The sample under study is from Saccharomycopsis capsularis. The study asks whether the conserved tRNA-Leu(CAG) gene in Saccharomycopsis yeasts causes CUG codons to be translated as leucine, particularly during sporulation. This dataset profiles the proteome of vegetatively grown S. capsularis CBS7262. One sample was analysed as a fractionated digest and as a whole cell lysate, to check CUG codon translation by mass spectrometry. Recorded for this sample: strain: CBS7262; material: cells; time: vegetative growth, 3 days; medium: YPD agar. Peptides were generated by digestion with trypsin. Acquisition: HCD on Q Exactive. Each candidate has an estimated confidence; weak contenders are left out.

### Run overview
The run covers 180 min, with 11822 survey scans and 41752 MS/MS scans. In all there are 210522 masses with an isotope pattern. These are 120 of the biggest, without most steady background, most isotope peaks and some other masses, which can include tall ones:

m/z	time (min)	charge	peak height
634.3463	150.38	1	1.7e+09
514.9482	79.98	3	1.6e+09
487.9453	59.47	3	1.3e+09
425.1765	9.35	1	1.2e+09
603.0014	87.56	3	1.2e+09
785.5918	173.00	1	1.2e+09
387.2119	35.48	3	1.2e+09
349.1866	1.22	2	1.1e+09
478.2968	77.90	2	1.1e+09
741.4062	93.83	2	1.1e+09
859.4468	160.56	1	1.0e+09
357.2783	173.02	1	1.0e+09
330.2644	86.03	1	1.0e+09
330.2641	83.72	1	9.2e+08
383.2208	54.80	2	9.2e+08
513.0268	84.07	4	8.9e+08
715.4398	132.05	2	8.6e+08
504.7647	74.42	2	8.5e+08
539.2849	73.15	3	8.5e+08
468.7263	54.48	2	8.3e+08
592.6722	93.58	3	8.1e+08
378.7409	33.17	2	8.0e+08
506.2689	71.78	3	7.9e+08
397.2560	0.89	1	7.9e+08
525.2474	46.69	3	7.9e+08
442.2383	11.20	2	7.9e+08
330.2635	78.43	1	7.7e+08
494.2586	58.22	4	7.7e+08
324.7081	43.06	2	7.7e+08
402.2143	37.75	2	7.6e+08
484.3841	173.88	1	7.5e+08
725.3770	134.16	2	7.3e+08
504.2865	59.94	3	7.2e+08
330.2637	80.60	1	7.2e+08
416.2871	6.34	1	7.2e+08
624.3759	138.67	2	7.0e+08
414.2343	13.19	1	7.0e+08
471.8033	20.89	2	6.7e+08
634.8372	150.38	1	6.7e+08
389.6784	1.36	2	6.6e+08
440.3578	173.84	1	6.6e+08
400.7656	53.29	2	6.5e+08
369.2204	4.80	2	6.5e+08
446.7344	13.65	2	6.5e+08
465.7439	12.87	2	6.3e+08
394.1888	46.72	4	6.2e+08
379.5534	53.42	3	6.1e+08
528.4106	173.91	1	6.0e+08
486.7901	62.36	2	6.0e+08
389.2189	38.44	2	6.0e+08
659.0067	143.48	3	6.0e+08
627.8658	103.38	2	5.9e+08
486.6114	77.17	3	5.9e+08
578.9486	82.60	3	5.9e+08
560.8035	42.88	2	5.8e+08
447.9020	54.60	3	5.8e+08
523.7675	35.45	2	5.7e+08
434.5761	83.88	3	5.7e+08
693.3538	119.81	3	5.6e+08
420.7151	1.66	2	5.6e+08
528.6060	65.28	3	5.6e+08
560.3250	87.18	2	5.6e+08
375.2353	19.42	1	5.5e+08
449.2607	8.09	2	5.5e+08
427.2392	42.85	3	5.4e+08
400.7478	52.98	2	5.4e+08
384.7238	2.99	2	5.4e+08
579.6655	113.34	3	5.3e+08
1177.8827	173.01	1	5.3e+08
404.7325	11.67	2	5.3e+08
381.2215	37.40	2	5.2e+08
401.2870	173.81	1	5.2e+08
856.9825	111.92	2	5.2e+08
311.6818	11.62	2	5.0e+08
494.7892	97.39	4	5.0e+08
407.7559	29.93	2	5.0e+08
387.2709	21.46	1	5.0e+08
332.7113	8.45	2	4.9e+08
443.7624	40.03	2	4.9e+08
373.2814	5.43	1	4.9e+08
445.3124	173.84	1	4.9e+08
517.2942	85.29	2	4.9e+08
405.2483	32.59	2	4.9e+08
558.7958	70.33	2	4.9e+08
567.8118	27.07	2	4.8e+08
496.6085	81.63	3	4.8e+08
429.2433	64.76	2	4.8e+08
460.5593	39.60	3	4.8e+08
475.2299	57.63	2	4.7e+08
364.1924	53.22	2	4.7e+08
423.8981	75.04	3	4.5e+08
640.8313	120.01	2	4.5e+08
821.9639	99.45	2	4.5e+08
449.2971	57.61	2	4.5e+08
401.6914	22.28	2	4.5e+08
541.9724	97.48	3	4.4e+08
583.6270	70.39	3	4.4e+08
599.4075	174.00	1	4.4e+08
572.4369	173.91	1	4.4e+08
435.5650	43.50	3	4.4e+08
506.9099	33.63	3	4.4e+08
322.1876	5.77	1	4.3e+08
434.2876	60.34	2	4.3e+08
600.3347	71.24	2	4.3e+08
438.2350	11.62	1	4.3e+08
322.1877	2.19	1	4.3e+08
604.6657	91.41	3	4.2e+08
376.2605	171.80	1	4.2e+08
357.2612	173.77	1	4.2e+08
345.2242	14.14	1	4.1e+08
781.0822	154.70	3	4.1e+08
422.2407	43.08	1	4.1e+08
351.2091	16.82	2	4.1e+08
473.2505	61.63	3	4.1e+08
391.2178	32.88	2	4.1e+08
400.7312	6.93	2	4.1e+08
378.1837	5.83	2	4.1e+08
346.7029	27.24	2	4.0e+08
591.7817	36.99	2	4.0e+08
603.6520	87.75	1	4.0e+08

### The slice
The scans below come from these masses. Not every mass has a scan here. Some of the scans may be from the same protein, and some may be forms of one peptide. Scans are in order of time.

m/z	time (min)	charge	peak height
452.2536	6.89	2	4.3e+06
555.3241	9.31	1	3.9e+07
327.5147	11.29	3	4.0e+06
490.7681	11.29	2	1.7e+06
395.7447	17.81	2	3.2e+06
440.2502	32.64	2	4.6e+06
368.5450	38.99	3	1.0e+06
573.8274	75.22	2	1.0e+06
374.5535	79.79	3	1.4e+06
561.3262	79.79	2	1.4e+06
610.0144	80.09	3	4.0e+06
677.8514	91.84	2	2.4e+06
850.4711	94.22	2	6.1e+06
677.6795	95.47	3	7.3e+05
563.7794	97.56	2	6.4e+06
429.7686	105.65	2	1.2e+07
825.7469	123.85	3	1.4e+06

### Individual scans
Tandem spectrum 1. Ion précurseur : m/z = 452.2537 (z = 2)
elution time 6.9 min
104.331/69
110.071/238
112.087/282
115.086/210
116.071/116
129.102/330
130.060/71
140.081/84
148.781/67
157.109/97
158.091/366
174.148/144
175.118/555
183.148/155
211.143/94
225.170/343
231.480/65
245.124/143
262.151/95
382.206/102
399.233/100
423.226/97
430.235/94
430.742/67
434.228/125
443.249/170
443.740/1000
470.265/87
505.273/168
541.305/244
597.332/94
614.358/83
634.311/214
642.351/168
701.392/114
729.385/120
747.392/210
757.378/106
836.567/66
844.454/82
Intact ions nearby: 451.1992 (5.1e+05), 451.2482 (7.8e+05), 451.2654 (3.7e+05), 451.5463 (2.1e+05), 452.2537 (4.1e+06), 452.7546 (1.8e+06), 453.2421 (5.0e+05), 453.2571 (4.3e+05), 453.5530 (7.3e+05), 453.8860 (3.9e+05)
Interpreted peaks: immonium R-NH3 (112.09); y1-H2O (157.11); y1-NH3 (158.09); y1 (175.12); y2-NH3 (245.12); y2 (262.15); b3-NH3 (382.21); b3 (399.23); y4 (434.23); prec-H2O++ (443.25); prec-NH3++ (443.74); b4 (470.27); y5 (505.27); b5 (541.31); a6 (614.36); y6 (634.31); b6 (642.35); a7 (701.39); b7 (729.39); y7 (747.39)
Top candidate: RLEAATSR 99%
Protein: Adenylyl cyclase-associated protein (DASC09_021030, A0AAV5QJ28, Saccharomycopsis crataegensis)

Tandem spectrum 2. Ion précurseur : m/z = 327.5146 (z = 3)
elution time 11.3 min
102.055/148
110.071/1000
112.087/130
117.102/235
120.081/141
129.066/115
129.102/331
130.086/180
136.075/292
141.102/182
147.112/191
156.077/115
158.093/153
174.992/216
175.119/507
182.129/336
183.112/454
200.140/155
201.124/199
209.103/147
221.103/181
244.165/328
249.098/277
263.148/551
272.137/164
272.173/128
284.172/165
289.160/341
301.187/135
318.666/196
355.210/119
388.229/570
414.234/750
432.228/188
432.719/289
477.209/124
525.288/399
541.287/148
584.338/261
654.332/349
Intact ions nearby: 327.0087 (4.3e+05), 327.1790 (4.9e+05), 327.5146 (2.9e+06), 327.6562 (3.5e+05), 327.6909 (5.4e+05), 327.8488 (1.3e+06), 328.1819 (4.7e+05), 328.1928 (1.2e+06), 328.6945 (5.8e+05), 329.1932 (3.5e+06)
Interpreted peaks: immonium E (102.06); immonium H (110.07); immonium R-NH3 (112.09); y1-NH3 (158.09); y1 (175.12); a2 (200.14); y4++ (263.15); y2-NH3 (272.14); y2 (289.16); y5-H2O++ (318.67); y3 (388.23); y7-H2O++ (432.23); y7-NH3++ (432.72); y4 (525.29); y5 (654.33)
Top candidate: VQVEHVNR 98%
Protein: Histone chaperone (DASC09_039720, A0AAV5QPW0, Saccharomycopsis crataegensis)

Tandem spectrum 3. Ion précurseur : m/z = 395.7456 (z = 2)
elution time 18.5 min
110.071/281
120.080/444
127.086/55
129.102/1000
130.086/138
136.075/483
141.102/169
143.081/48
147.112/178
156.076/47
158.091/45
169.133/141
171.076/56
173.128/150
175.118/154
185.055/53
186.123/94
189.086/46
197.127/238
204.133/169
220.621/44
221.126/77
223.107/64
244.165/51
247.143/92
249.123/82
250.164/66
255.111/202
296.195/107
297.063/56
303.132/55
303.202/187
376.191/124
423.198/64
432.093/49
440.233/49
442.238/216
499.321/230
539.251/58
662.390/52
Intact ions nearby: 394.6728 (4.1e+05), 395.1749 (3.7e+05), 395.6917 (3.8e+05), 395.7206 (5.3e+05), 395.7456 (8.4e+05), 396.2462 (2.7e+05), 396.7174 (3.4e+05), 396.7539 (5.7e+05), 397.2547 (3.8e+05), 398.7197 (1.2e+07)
Interpreted peaks: y1-H2O (129.10); y1-NH3 (130.09); immonium Y (136.08); y1 (147.11); y2-H2O (186.12); y2 (204.13); y5++ (250.16); internal-PVV (296.20); y3 (303.20); y5 (499.32); y6 (662.39)
Top candidate: KYPVVGK 98%
Protein: Dap1 protein (DASC09_044380, A0AAV5QQC4, Saccharomycopsis crataegensis)

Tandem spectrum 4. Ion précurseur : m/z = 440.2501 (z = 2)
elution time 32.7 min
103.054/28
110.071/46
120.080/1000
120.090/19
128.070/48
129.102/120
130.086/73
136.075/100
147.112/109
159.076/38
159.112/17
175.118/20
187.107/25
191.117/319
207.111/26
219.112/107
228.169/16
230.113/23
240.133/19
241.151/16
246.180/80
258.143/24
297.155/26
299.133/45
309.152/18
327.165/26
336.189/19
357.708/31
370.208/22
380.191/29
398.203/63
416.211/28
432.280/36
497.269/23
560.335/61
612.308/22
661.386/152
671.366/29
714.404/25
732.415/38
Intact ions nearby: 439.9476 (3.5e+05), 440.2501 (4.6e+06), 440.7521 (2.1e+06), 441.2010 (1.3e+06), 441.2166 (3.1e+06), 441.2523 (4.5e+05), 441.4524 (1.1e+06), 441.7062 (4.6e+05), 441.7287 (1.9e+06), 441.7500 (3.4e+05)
Interpreted peaks: immonium F (120.08); y1-H2O (129.10); y1-NH3 (130.09); y1 (147.11); internal-TG (159.08); internal-SV-CO (159.11); internal-SV (187.11); a2 (191.12); b2 (219.11); y2-H2O (228.17); internal-ATG (230.11); internal-ASV-H2O (240.13); y2 (246.18); internal-ASV (258.14); y8-H2O++ (357.71); y4 (432.28); y6 (560.34); y7 (661.39); y8-H2O (714.40); y8 (732.42)
Top candidate: FATGASVVK 99%
Protein: Translation machinery-associated protein 22 (DASC09_005230, A0AAV5QEC3, Saccharomycopsis crataegensis)

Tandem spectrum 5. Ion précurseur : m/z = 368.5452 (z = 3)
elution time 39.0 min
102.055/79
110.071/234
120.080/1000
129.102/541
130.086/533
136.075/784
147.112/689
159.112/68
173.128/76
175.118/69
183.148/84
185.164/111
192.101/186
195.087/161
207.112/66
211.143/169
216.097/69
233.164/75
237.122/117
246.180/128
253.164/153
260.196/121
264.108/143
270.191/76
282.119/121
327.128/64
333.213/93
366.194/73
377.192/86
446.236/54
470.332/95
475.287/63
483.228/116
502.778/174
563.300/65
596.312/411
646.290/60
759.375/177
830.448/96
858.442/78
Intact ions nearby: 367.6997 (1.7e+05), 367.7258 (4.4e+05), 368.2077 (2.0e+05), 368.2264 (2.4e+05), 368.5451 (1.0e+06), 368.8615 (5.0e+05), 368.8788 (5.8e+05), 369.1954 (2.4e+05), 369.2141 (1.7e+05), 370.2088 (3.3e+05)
Interpreted peaks: y1-H2O (129.10); y1-NH3 (130.09); immonium Y (136.08); y1 (147.11); a2 (185.16); y2 (246.18); internal-PND (327.13); y7++ (446.24); internal-RPND (483.23); y8++ (502.78); a7 (830.45); b7 (858.44)
Top candidate: VLRPNDYVK 85%
Protein: Xdj1 protein (DASC09_054490, A0AAV5QTS5, Saccharomycopsis crataegensis)

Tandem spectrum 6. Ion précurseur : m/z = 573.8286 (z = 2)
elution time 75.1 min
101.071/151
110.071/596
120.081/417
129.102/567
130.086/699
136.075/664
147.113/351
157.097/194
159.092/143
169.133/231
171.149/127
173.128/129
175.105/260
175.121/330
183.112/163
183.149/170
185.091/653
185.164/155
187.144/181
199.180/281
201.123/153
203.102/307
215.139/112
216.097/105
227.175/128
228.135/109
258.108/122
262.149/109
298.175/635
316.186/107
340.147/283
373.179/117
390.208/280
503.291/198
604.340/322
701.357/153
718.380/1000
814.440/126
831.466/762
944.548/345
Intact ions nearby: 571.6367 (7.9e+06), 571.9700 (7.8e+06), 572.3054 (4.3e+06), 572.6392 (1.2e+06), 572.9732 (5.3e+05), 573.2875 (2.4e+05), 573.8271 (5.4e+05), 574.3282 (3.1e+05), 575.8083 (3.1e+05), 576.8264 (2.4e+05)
Interpreted peaks: immonium Q (101.07); internal-LS-CO (173.13); a2 (175.11); y1 (175.12); internal-LS-H2O (183.11); b2-H2O (185.09); internal-TL-CO (187.14); internal-LL-CO (199.18); internal-LS (201.12); b2 (203.10); internal-TL (215.14); internal-NT (216.10); internal-LL (227.18); internal-LN (228.14); b3-H2O (298.18); b3 (316.19); y3-NH3 (373.18); y3 (390.21); y4 (503.29); y5 (604.34); y6-NH3 (701.36); y6 (718.38); y7-NH3 (814.44); y7 (831.47); y8 (944.55)
Top candidate: TTLLNTLSQR 99%
Protein: ATP-binding cassette transporter (DASC09_022050, A0AAV5QKJ3, Saccharomycopsis crataegensis)

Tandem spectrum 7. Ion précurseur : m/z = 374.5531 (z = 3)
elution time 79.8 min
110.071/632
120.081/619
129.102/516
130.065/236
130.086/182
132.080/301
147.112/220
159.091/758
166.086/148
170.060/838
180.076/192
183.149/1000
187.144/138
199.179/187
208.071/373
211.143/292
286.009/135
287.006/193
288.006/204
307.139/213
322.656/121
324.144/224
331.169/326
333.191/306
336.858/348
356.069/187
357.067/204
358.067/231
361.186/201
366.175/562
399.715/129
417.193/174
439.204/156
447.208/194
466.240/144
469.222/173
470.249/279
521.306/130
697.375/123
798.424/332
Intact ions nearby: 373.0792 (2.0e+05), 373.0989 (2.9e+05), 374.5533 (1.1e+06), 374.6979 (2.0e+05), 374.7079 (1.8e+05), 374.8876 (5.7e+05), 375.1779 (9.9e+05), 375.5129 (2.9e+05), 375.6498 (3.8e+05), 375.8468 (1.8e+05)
Interpreted peaks: immonium H (110.07); y1-H2O (129.10); y1-NH3 (130.09); y1 (147.11); immonium W (159.09); a2 (183.15); b2 (211.14); y2 (333.19); y8+++ (336.86); y6++ (399.72); internal-TNLH (466.24); y3 (470.25); b5-H2O (521.31); y5 (697.38); y6 (798.42)
Top candidate: LPLTNLHWK 99%
Protein: Transport protein particle complex II subunit (DASC09_033700, A0AAV5QNB9, Saccharomycopsis crataegensis)

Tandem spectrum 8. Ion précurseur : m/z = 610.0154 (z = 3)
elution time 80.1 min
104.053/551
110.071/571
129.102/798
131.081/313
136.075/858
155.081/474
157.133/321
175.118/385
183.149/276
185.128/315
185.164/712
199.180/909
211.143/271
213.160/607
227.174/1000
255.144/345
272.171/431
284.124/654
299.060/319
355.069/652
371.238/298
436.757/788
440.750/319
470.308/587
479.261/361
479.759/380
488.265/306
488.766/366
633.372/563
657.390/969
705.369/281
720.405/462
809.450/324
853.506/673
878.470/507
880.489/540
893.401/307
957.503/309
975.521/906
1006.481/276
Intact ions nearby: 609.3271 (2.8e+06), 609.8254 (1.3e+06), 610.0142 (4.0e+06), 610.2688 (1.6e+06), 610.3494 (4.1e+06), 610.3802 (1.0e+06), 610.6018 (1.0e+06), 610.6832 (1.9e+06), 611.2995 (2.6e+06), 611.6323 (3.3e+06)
Interpreted peaks: immonium Y (136.08); internal-PG (155.08); y1 (175.12); b2-NH3 (211.14); y2-NH3 (255.14); y2 (272.17); y3 (371.24); y4 (470.31); y9-H2O++ (479.26); y9-H2O++ iso1 (479.76); y9++ (488.27); y9++ iso1 (488.77); y5 (633.37); b6 (657.39); y6 (720.41); b8 (853.51); y8 (878.47); y9-H2O (957.50); y9 (975.52)
Top candidate: KVTQSLPVPGTSYVVPR 99%
Protein: sterol 14alpha-demethylase (DASC09_039940, A0AAV5QPJ8, Saccharomycopsis crataegensis)

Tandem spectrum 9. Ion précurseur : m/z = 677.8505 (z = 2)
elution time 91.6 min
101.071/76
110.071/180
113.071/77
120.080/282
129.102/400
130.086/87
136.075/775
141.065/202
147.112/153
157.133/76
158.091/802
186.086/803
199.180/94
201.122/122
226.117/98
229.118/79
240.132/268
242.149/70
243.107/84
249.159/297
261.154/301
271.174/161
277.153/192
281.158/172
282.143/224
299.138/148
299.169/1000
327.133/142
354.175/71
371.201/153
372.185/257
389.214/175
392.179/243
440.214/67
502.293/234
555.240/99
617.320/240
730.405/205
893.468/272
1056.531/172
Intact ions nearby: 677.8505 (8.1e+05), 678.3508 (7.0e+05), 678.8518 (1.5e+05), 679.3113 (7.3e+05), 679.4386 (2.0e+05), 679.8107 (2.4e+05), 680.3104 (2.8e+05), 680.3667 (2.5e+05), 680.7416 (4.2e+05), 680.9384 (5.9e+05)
Interpreted peaks: immonium Q (101.07); y1-H2O (129.10); y1-NH3 (130.09); immonium Y (136.08); y1 (147.11); a2 (158.09); b2 (186.09); internal-ID-CO (201.12); internal-ID (229.12); internal-IQ (242.15); internal-QN (243.11); internal-LY-CO (249.16); y2 (261.15); a3 (271.17); internal-LY (277.15); b3-H2O (281.16); b3-NH3 (282.14); internal-YY-CO (299.14); b3 (299.17); internal-YY (327.13); y3-H2O (371.20); y3-NH3 (372.19); y3 (389.21); internal-YID (392.18); internal-LYY (440.21); y4 (502.29); internal-YYID (555.24); y5 (617.32); y6 (730.41); y7 (893.47); y8 (1056.53)
Top candidate: NALYYIDIQNK 99%
Protein: Uncharacterized protein (DASC09_049390, A0AAV5QSA6, Saccharomycopsis crataegensis)

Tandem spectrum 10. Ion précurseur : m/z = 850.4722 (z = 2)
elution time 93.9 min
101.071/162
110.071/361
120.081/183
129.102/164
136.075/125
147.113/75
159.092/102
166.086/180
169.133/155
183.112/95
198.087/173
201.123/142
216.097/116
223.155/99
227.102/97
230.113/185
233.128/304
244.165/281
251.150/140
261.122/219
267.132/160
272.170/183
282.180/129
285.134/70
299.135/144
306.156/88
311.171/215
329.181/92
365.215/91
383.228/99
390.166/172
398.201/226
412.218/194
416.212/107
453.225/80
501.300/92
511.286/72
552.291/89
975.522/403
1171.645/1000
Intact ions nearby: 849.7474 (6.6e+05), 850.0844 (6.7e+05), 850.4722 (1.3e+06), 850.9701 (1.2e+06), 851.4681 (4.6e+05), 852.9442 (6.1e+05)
Interpreted peaks: immonium Q (101.07); immonium Y (136.08); b2-H2O (183.11); b2 (201.12); y2 (272.17); b3-H2O (311.17); b3 (329.18); b4-H2O (398.20); b4 (416.21); b5-H2O (511.29); y9 (975.52); y11 (1171.65)
Top candidate: VTQSLPVPGTSYVVPR 90%
Protein: sterol 14alpha-demethylase (DASC09_039940, A0AAV5QPJ8, Saccharomycopsis crataegensis)

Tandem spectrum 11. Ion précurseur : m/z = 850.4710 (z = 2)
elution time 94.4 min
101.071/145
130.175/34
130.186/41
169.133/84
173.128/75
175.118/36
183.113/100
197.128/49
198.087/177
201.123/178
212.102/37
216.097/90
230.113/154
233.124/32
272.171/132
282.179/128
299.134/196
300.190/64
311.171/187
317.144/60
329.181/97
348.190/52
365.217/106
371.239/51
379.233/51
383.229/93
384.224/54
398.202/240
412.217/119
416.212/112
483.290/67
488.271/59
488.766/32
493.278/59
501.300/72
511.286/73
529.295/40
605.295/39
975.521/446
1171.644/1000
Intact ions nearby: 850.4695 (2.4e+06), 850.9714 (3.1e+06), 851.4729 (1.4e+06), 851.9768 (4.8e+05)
The same precursor as scan 10. Shared peaks include that scan's b2, b3, b4, y2, y9 and y11.
Interpreted peaks: immonium Q (101.07); internal-PV-CO (169.13); a2 (173.13); y1 (175.12); b2-H2O (183.11); internal-PV (197.13); internal-QS-H2O (198.09); b2 (201.12); internal-TQ-H2O (212.10); internal-QS (216.10); internal-TQ (230.11); y2 (272.17); internal-TQS-H2O (299.13); b3-H2O (311.17); internal-TQS (317.14); b3 (329.18); y3 (371.24); b4-H2O (398.20); b4 (416.21); a5 (501.30); b5-H2O (511.29); b5 (529.30); internal-PGTSYV (605.30); y9 (975.52); y11 (1171.64)
Top candidate: VTQSLPVPGTSYVVPR 99%
Protein: sterol 14alpha-demethylase (DASC09_039940, A0AAV5QPJ8, Saccharomycopsis crataegensis)

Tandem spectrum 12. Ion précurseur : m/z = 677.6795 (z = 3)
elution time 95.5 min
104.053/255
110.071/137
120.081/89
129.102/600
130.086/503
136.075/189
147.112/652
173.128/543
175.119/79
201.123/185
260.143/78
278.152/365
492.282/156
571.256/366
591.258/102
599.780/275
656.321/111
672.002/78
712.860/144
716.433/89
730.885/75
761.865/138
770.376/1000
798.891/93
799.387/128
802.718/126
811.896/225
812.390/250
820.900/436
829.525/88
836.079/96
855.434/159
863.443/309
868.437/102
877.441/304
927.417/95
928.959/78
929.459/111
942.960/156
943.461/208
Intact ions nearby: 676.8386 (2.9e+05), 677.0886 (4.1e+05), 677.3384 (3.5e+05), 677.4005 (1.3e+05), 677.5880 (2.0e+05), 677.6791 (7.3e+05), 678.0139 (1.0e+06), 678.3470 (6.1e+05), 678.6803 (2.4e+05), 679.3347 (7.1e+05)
Interpreted peaks: immonium M (104.05); y1-H2O (129.10); y1-NH3 (130.09); y1 (147.11); y2-H2O (260.14); y2 (278.15); y4 (492.28); b5 (571.26); b10++ (599.78); b11++ (656.32); prec-NH3+++ (672.00); b12++ (712.86); y12++ (730.89); b13-NH3++ (761.87); b13++ (770.38); b14-H2O++ (811.90); b14++ (820.90); b15-H2O++ (868.44); b15++ (877.44); b8 (927.42); y16-H2O++ (928.96); y16-NH3++ (929.46); b16++ (942.96); b16++ iso1 (943.46)
Top candidate: RANNDIQDRDLIDTLMK 99%
Protein: sterol 14alpha-demethylase (DASC09_039940, A0AAV5QPJ8, Saccharomycopsis crataegensis)

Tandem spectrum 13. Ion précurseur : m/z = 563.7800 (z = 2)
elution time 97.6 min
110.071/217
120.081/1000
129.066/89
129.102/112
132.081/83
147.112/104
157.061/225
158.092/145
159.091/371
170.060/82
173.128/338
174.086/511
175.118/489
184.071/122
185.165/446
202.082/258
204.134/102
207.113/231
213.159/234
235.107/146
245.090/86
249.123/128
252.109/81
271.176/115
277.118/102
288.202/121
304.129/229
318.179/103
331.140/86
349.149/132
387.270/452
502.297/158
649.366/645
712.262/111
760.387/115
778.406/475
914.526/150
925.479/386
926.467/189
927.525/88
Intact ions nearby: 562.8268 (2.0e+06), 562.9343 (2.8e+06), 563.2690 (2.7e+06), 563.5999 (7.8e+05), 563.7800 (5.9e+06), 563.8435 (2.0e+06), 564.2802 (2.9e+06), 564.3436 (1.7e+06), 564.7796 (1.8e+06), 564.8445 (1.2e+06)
Interpreted peaks: immonium F (120.08); y1-NH3 (158.09); a2 (174.09); y1 (175.12); b2-H2O (184.07); internal-VI-CO (185.17); b2 (202.08); internal-SF-CO (207.11); internal-VI (213.16); internal-SF (235.11); internal-FE-CO (249.12); y2-NH3 (271.18); internal-FE (277.12); y2 (288.20); b3-H2O (331.14); b3 (349.15); y3 (387.27); y4 (502.30); y5 (649.37); y6 (778.41); y7 (925.48)
Top candidate: NSFEFDVIR 99%
Protein: Dap1 protein (DASC09_044380, A0AAV5QQC4, Saccharomycopsis crataegensis)

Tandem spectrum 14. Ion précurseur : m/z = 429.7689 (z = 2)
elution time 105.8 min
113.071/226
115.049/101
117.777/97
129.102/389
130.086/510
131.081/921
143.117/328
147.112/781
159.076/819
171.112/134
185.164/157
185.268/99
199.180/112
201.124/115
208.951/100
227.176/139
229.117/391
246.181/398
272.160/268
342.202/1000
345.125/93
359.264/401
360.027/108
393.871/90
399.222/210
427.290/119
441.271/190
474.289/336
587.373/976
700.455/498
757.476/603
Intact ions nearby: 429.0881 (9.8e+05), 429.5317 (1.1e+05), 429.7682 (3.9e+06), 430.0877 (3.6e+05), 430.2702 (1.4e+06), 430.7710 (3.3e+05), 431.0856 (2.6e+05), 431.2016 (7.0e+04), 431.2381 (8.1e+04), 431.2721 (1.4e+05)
Interpreted peaks: y1-H2O (129.10); y1-NH3 (130.09); a2 (131.08); internal-GL-CO (143.12); y1 (147.11); b2 (159.08); internal-GL (171.11); internal-LL-CO (199.18); internal-LD-CO (201.12); internal-LL (227.18); internal-LD (229.12); y2 (246.18); b3 (272.16); internal-LLD (342.20); y3 (359.26); internal-GLLD (399.22); internal-LDLV (441.27); y4 (474.29); y5 (587.37); y6 (700.46); y7 (757.48)
Top candidate: TGLLDLVK 99%
Protein: Bifunctional phosphoribosylaminoimidazolecarboxamide formyltransferase/IMP cyclohydrolase (DASC09_018750, A0AAV5QJJ6, Saccharomycopsis crataegensis)

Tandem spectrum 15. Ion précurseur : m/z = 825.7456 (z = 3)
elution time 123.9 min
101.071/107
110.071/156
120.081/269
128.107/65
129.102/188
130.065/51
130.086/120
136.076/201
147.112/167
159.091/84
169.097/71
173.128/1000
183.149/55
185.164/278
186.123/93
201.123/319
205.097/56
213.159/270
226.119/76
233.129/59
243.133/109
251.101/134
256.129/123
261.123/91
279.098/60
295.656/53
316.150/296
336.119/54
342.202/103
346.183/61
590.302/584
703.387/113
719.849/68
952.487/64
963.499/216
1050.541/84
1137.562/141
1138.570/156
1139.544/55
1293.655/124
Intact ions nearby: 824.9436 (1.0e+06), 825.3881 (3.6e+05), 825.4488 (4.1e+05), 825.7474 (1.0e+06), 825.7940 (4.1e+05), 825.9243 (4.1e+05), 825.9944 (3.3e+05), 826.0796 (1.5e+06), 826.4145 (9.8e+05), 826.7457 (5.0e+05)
Interpreted peaks: immonium F (120.08); immonium Y (136.08); a2 (173.13); b2 (201.12); internal-GF (205.10); internal-PY-CO (233.13); internal-DY-CO (251.10); internal-PY (261.12); internal-DY (279.10); y6++ (295.66); b3 (316.15); internal-DYG (336.12); y4 (346.18); y6 (590.30); y7 (703.39); y9 (963.50); y10 (1050.54); y11 (1137.56); y11 iso1 (1138.57); y13 (1293.66)
Top candidate: TVDYGFGAVSK[Carbamidomethyl]GVSSPYLPFGGGR 35%
Protein: sterol 14alpha-demethylase (DASC09_039940, A0AAV5QPJ8, Saccharomycopsis crataegensis), if the peptide is right

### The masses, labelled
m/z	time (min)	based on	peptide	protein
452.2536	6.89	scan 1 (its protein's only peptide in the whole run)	RLEAATSR	Adenylyl cyclase-associated protein (A0AAV5QJ28) (rests on one peptide)
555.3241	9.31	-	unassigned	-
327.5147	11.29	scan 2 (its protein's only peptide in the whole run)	VQVEHVNR	Histone chaperone (A0AAV5QPW0) (rests on one peptide)
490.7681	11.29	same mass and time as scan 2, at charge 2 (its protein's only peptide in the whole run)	VQVEHVNR	Histone chaperone (A0AAV5QPW0) (rests on one peptide)
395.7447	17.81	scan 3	KYPVVGK	Dap1 protein (A0AAV5QQC4)
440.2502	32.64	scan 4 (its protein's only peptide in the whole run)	FATGASVVK	Translation machinery-associated protein 22 (A0AAV5QEC3) (rests on one peptide)
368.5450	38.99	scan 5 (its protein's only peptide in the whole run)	VLRPNDYVK	Xdj1 protein (A0AAV5QTS5) (rests on one peptide)
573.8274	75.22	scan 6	TTLLNTLSQR	ATP-binding cassette transporter (A0AAV5QKJ3)
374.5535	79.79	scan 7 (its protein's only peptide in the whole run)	LPLTNLHWK	Transport protein particle complex II subunit (A0AAV5QNB9) (rests on one peptide)
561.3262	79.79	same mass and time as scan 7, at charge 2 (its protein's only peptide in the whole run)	LPLTNLHWK	Transport protein particle complex II subunit (A0AAV5QNB9) (rests on one peptide)
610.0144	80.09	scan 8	KVTQSLPVPGTSYVVPR	sterol 14alpha-demethylase (A0AAV5QPJ8)
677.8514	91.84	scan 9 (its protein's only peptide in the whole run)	NALYYIDIQNK	Uncharacterized protein (A0AAV5QSA6) (rests on one peptide)
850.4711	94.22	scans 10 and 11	VTQSLPVPGTSYVVPR	sterol 14alpha-demethylase (A0AAV5QPJ8)
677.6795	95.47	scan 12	RANNDIQDRDLIDTLMK	sterol 14alpha-demethylase (A0AAV5QPJ8)
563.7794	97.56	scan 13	NSFEFDVIR	Dap1 protein (A0AAV5QQC4)
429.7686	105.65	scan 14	TGLLDLVK	Bifunctional phosphoribosylaminoimidazolecarboxamide formyltransferase/IMP cyclohydrolase (A0AAV5QJJ6)
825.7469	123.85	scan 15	TVDYGFGAVSK[Carbamidomethyl]GVSSPYLPFGGGR (only a guess)	sterol 14alpha-demethylase (A0AAV5QPJ8), if the peptide is right

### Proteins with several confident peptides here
- Scans 3 and 13: 2 peptides of Dap1 protein (DASC09_044380, A0AAV5QQC4, Saccharomycopsis crataegensis). These scans cover residues 107-115 and 145-151 of its 157 residues.
- Scans 8, 10, 11 and 12: 3 peptides of sterol 14alpha-demethylase (DASC09_039940, A0AAV5QPJ8, Saccharomycopsis crataegensis). These scans cover residues 270-286 and 382-398 of its 525 residues. Scan 15 may belong here too.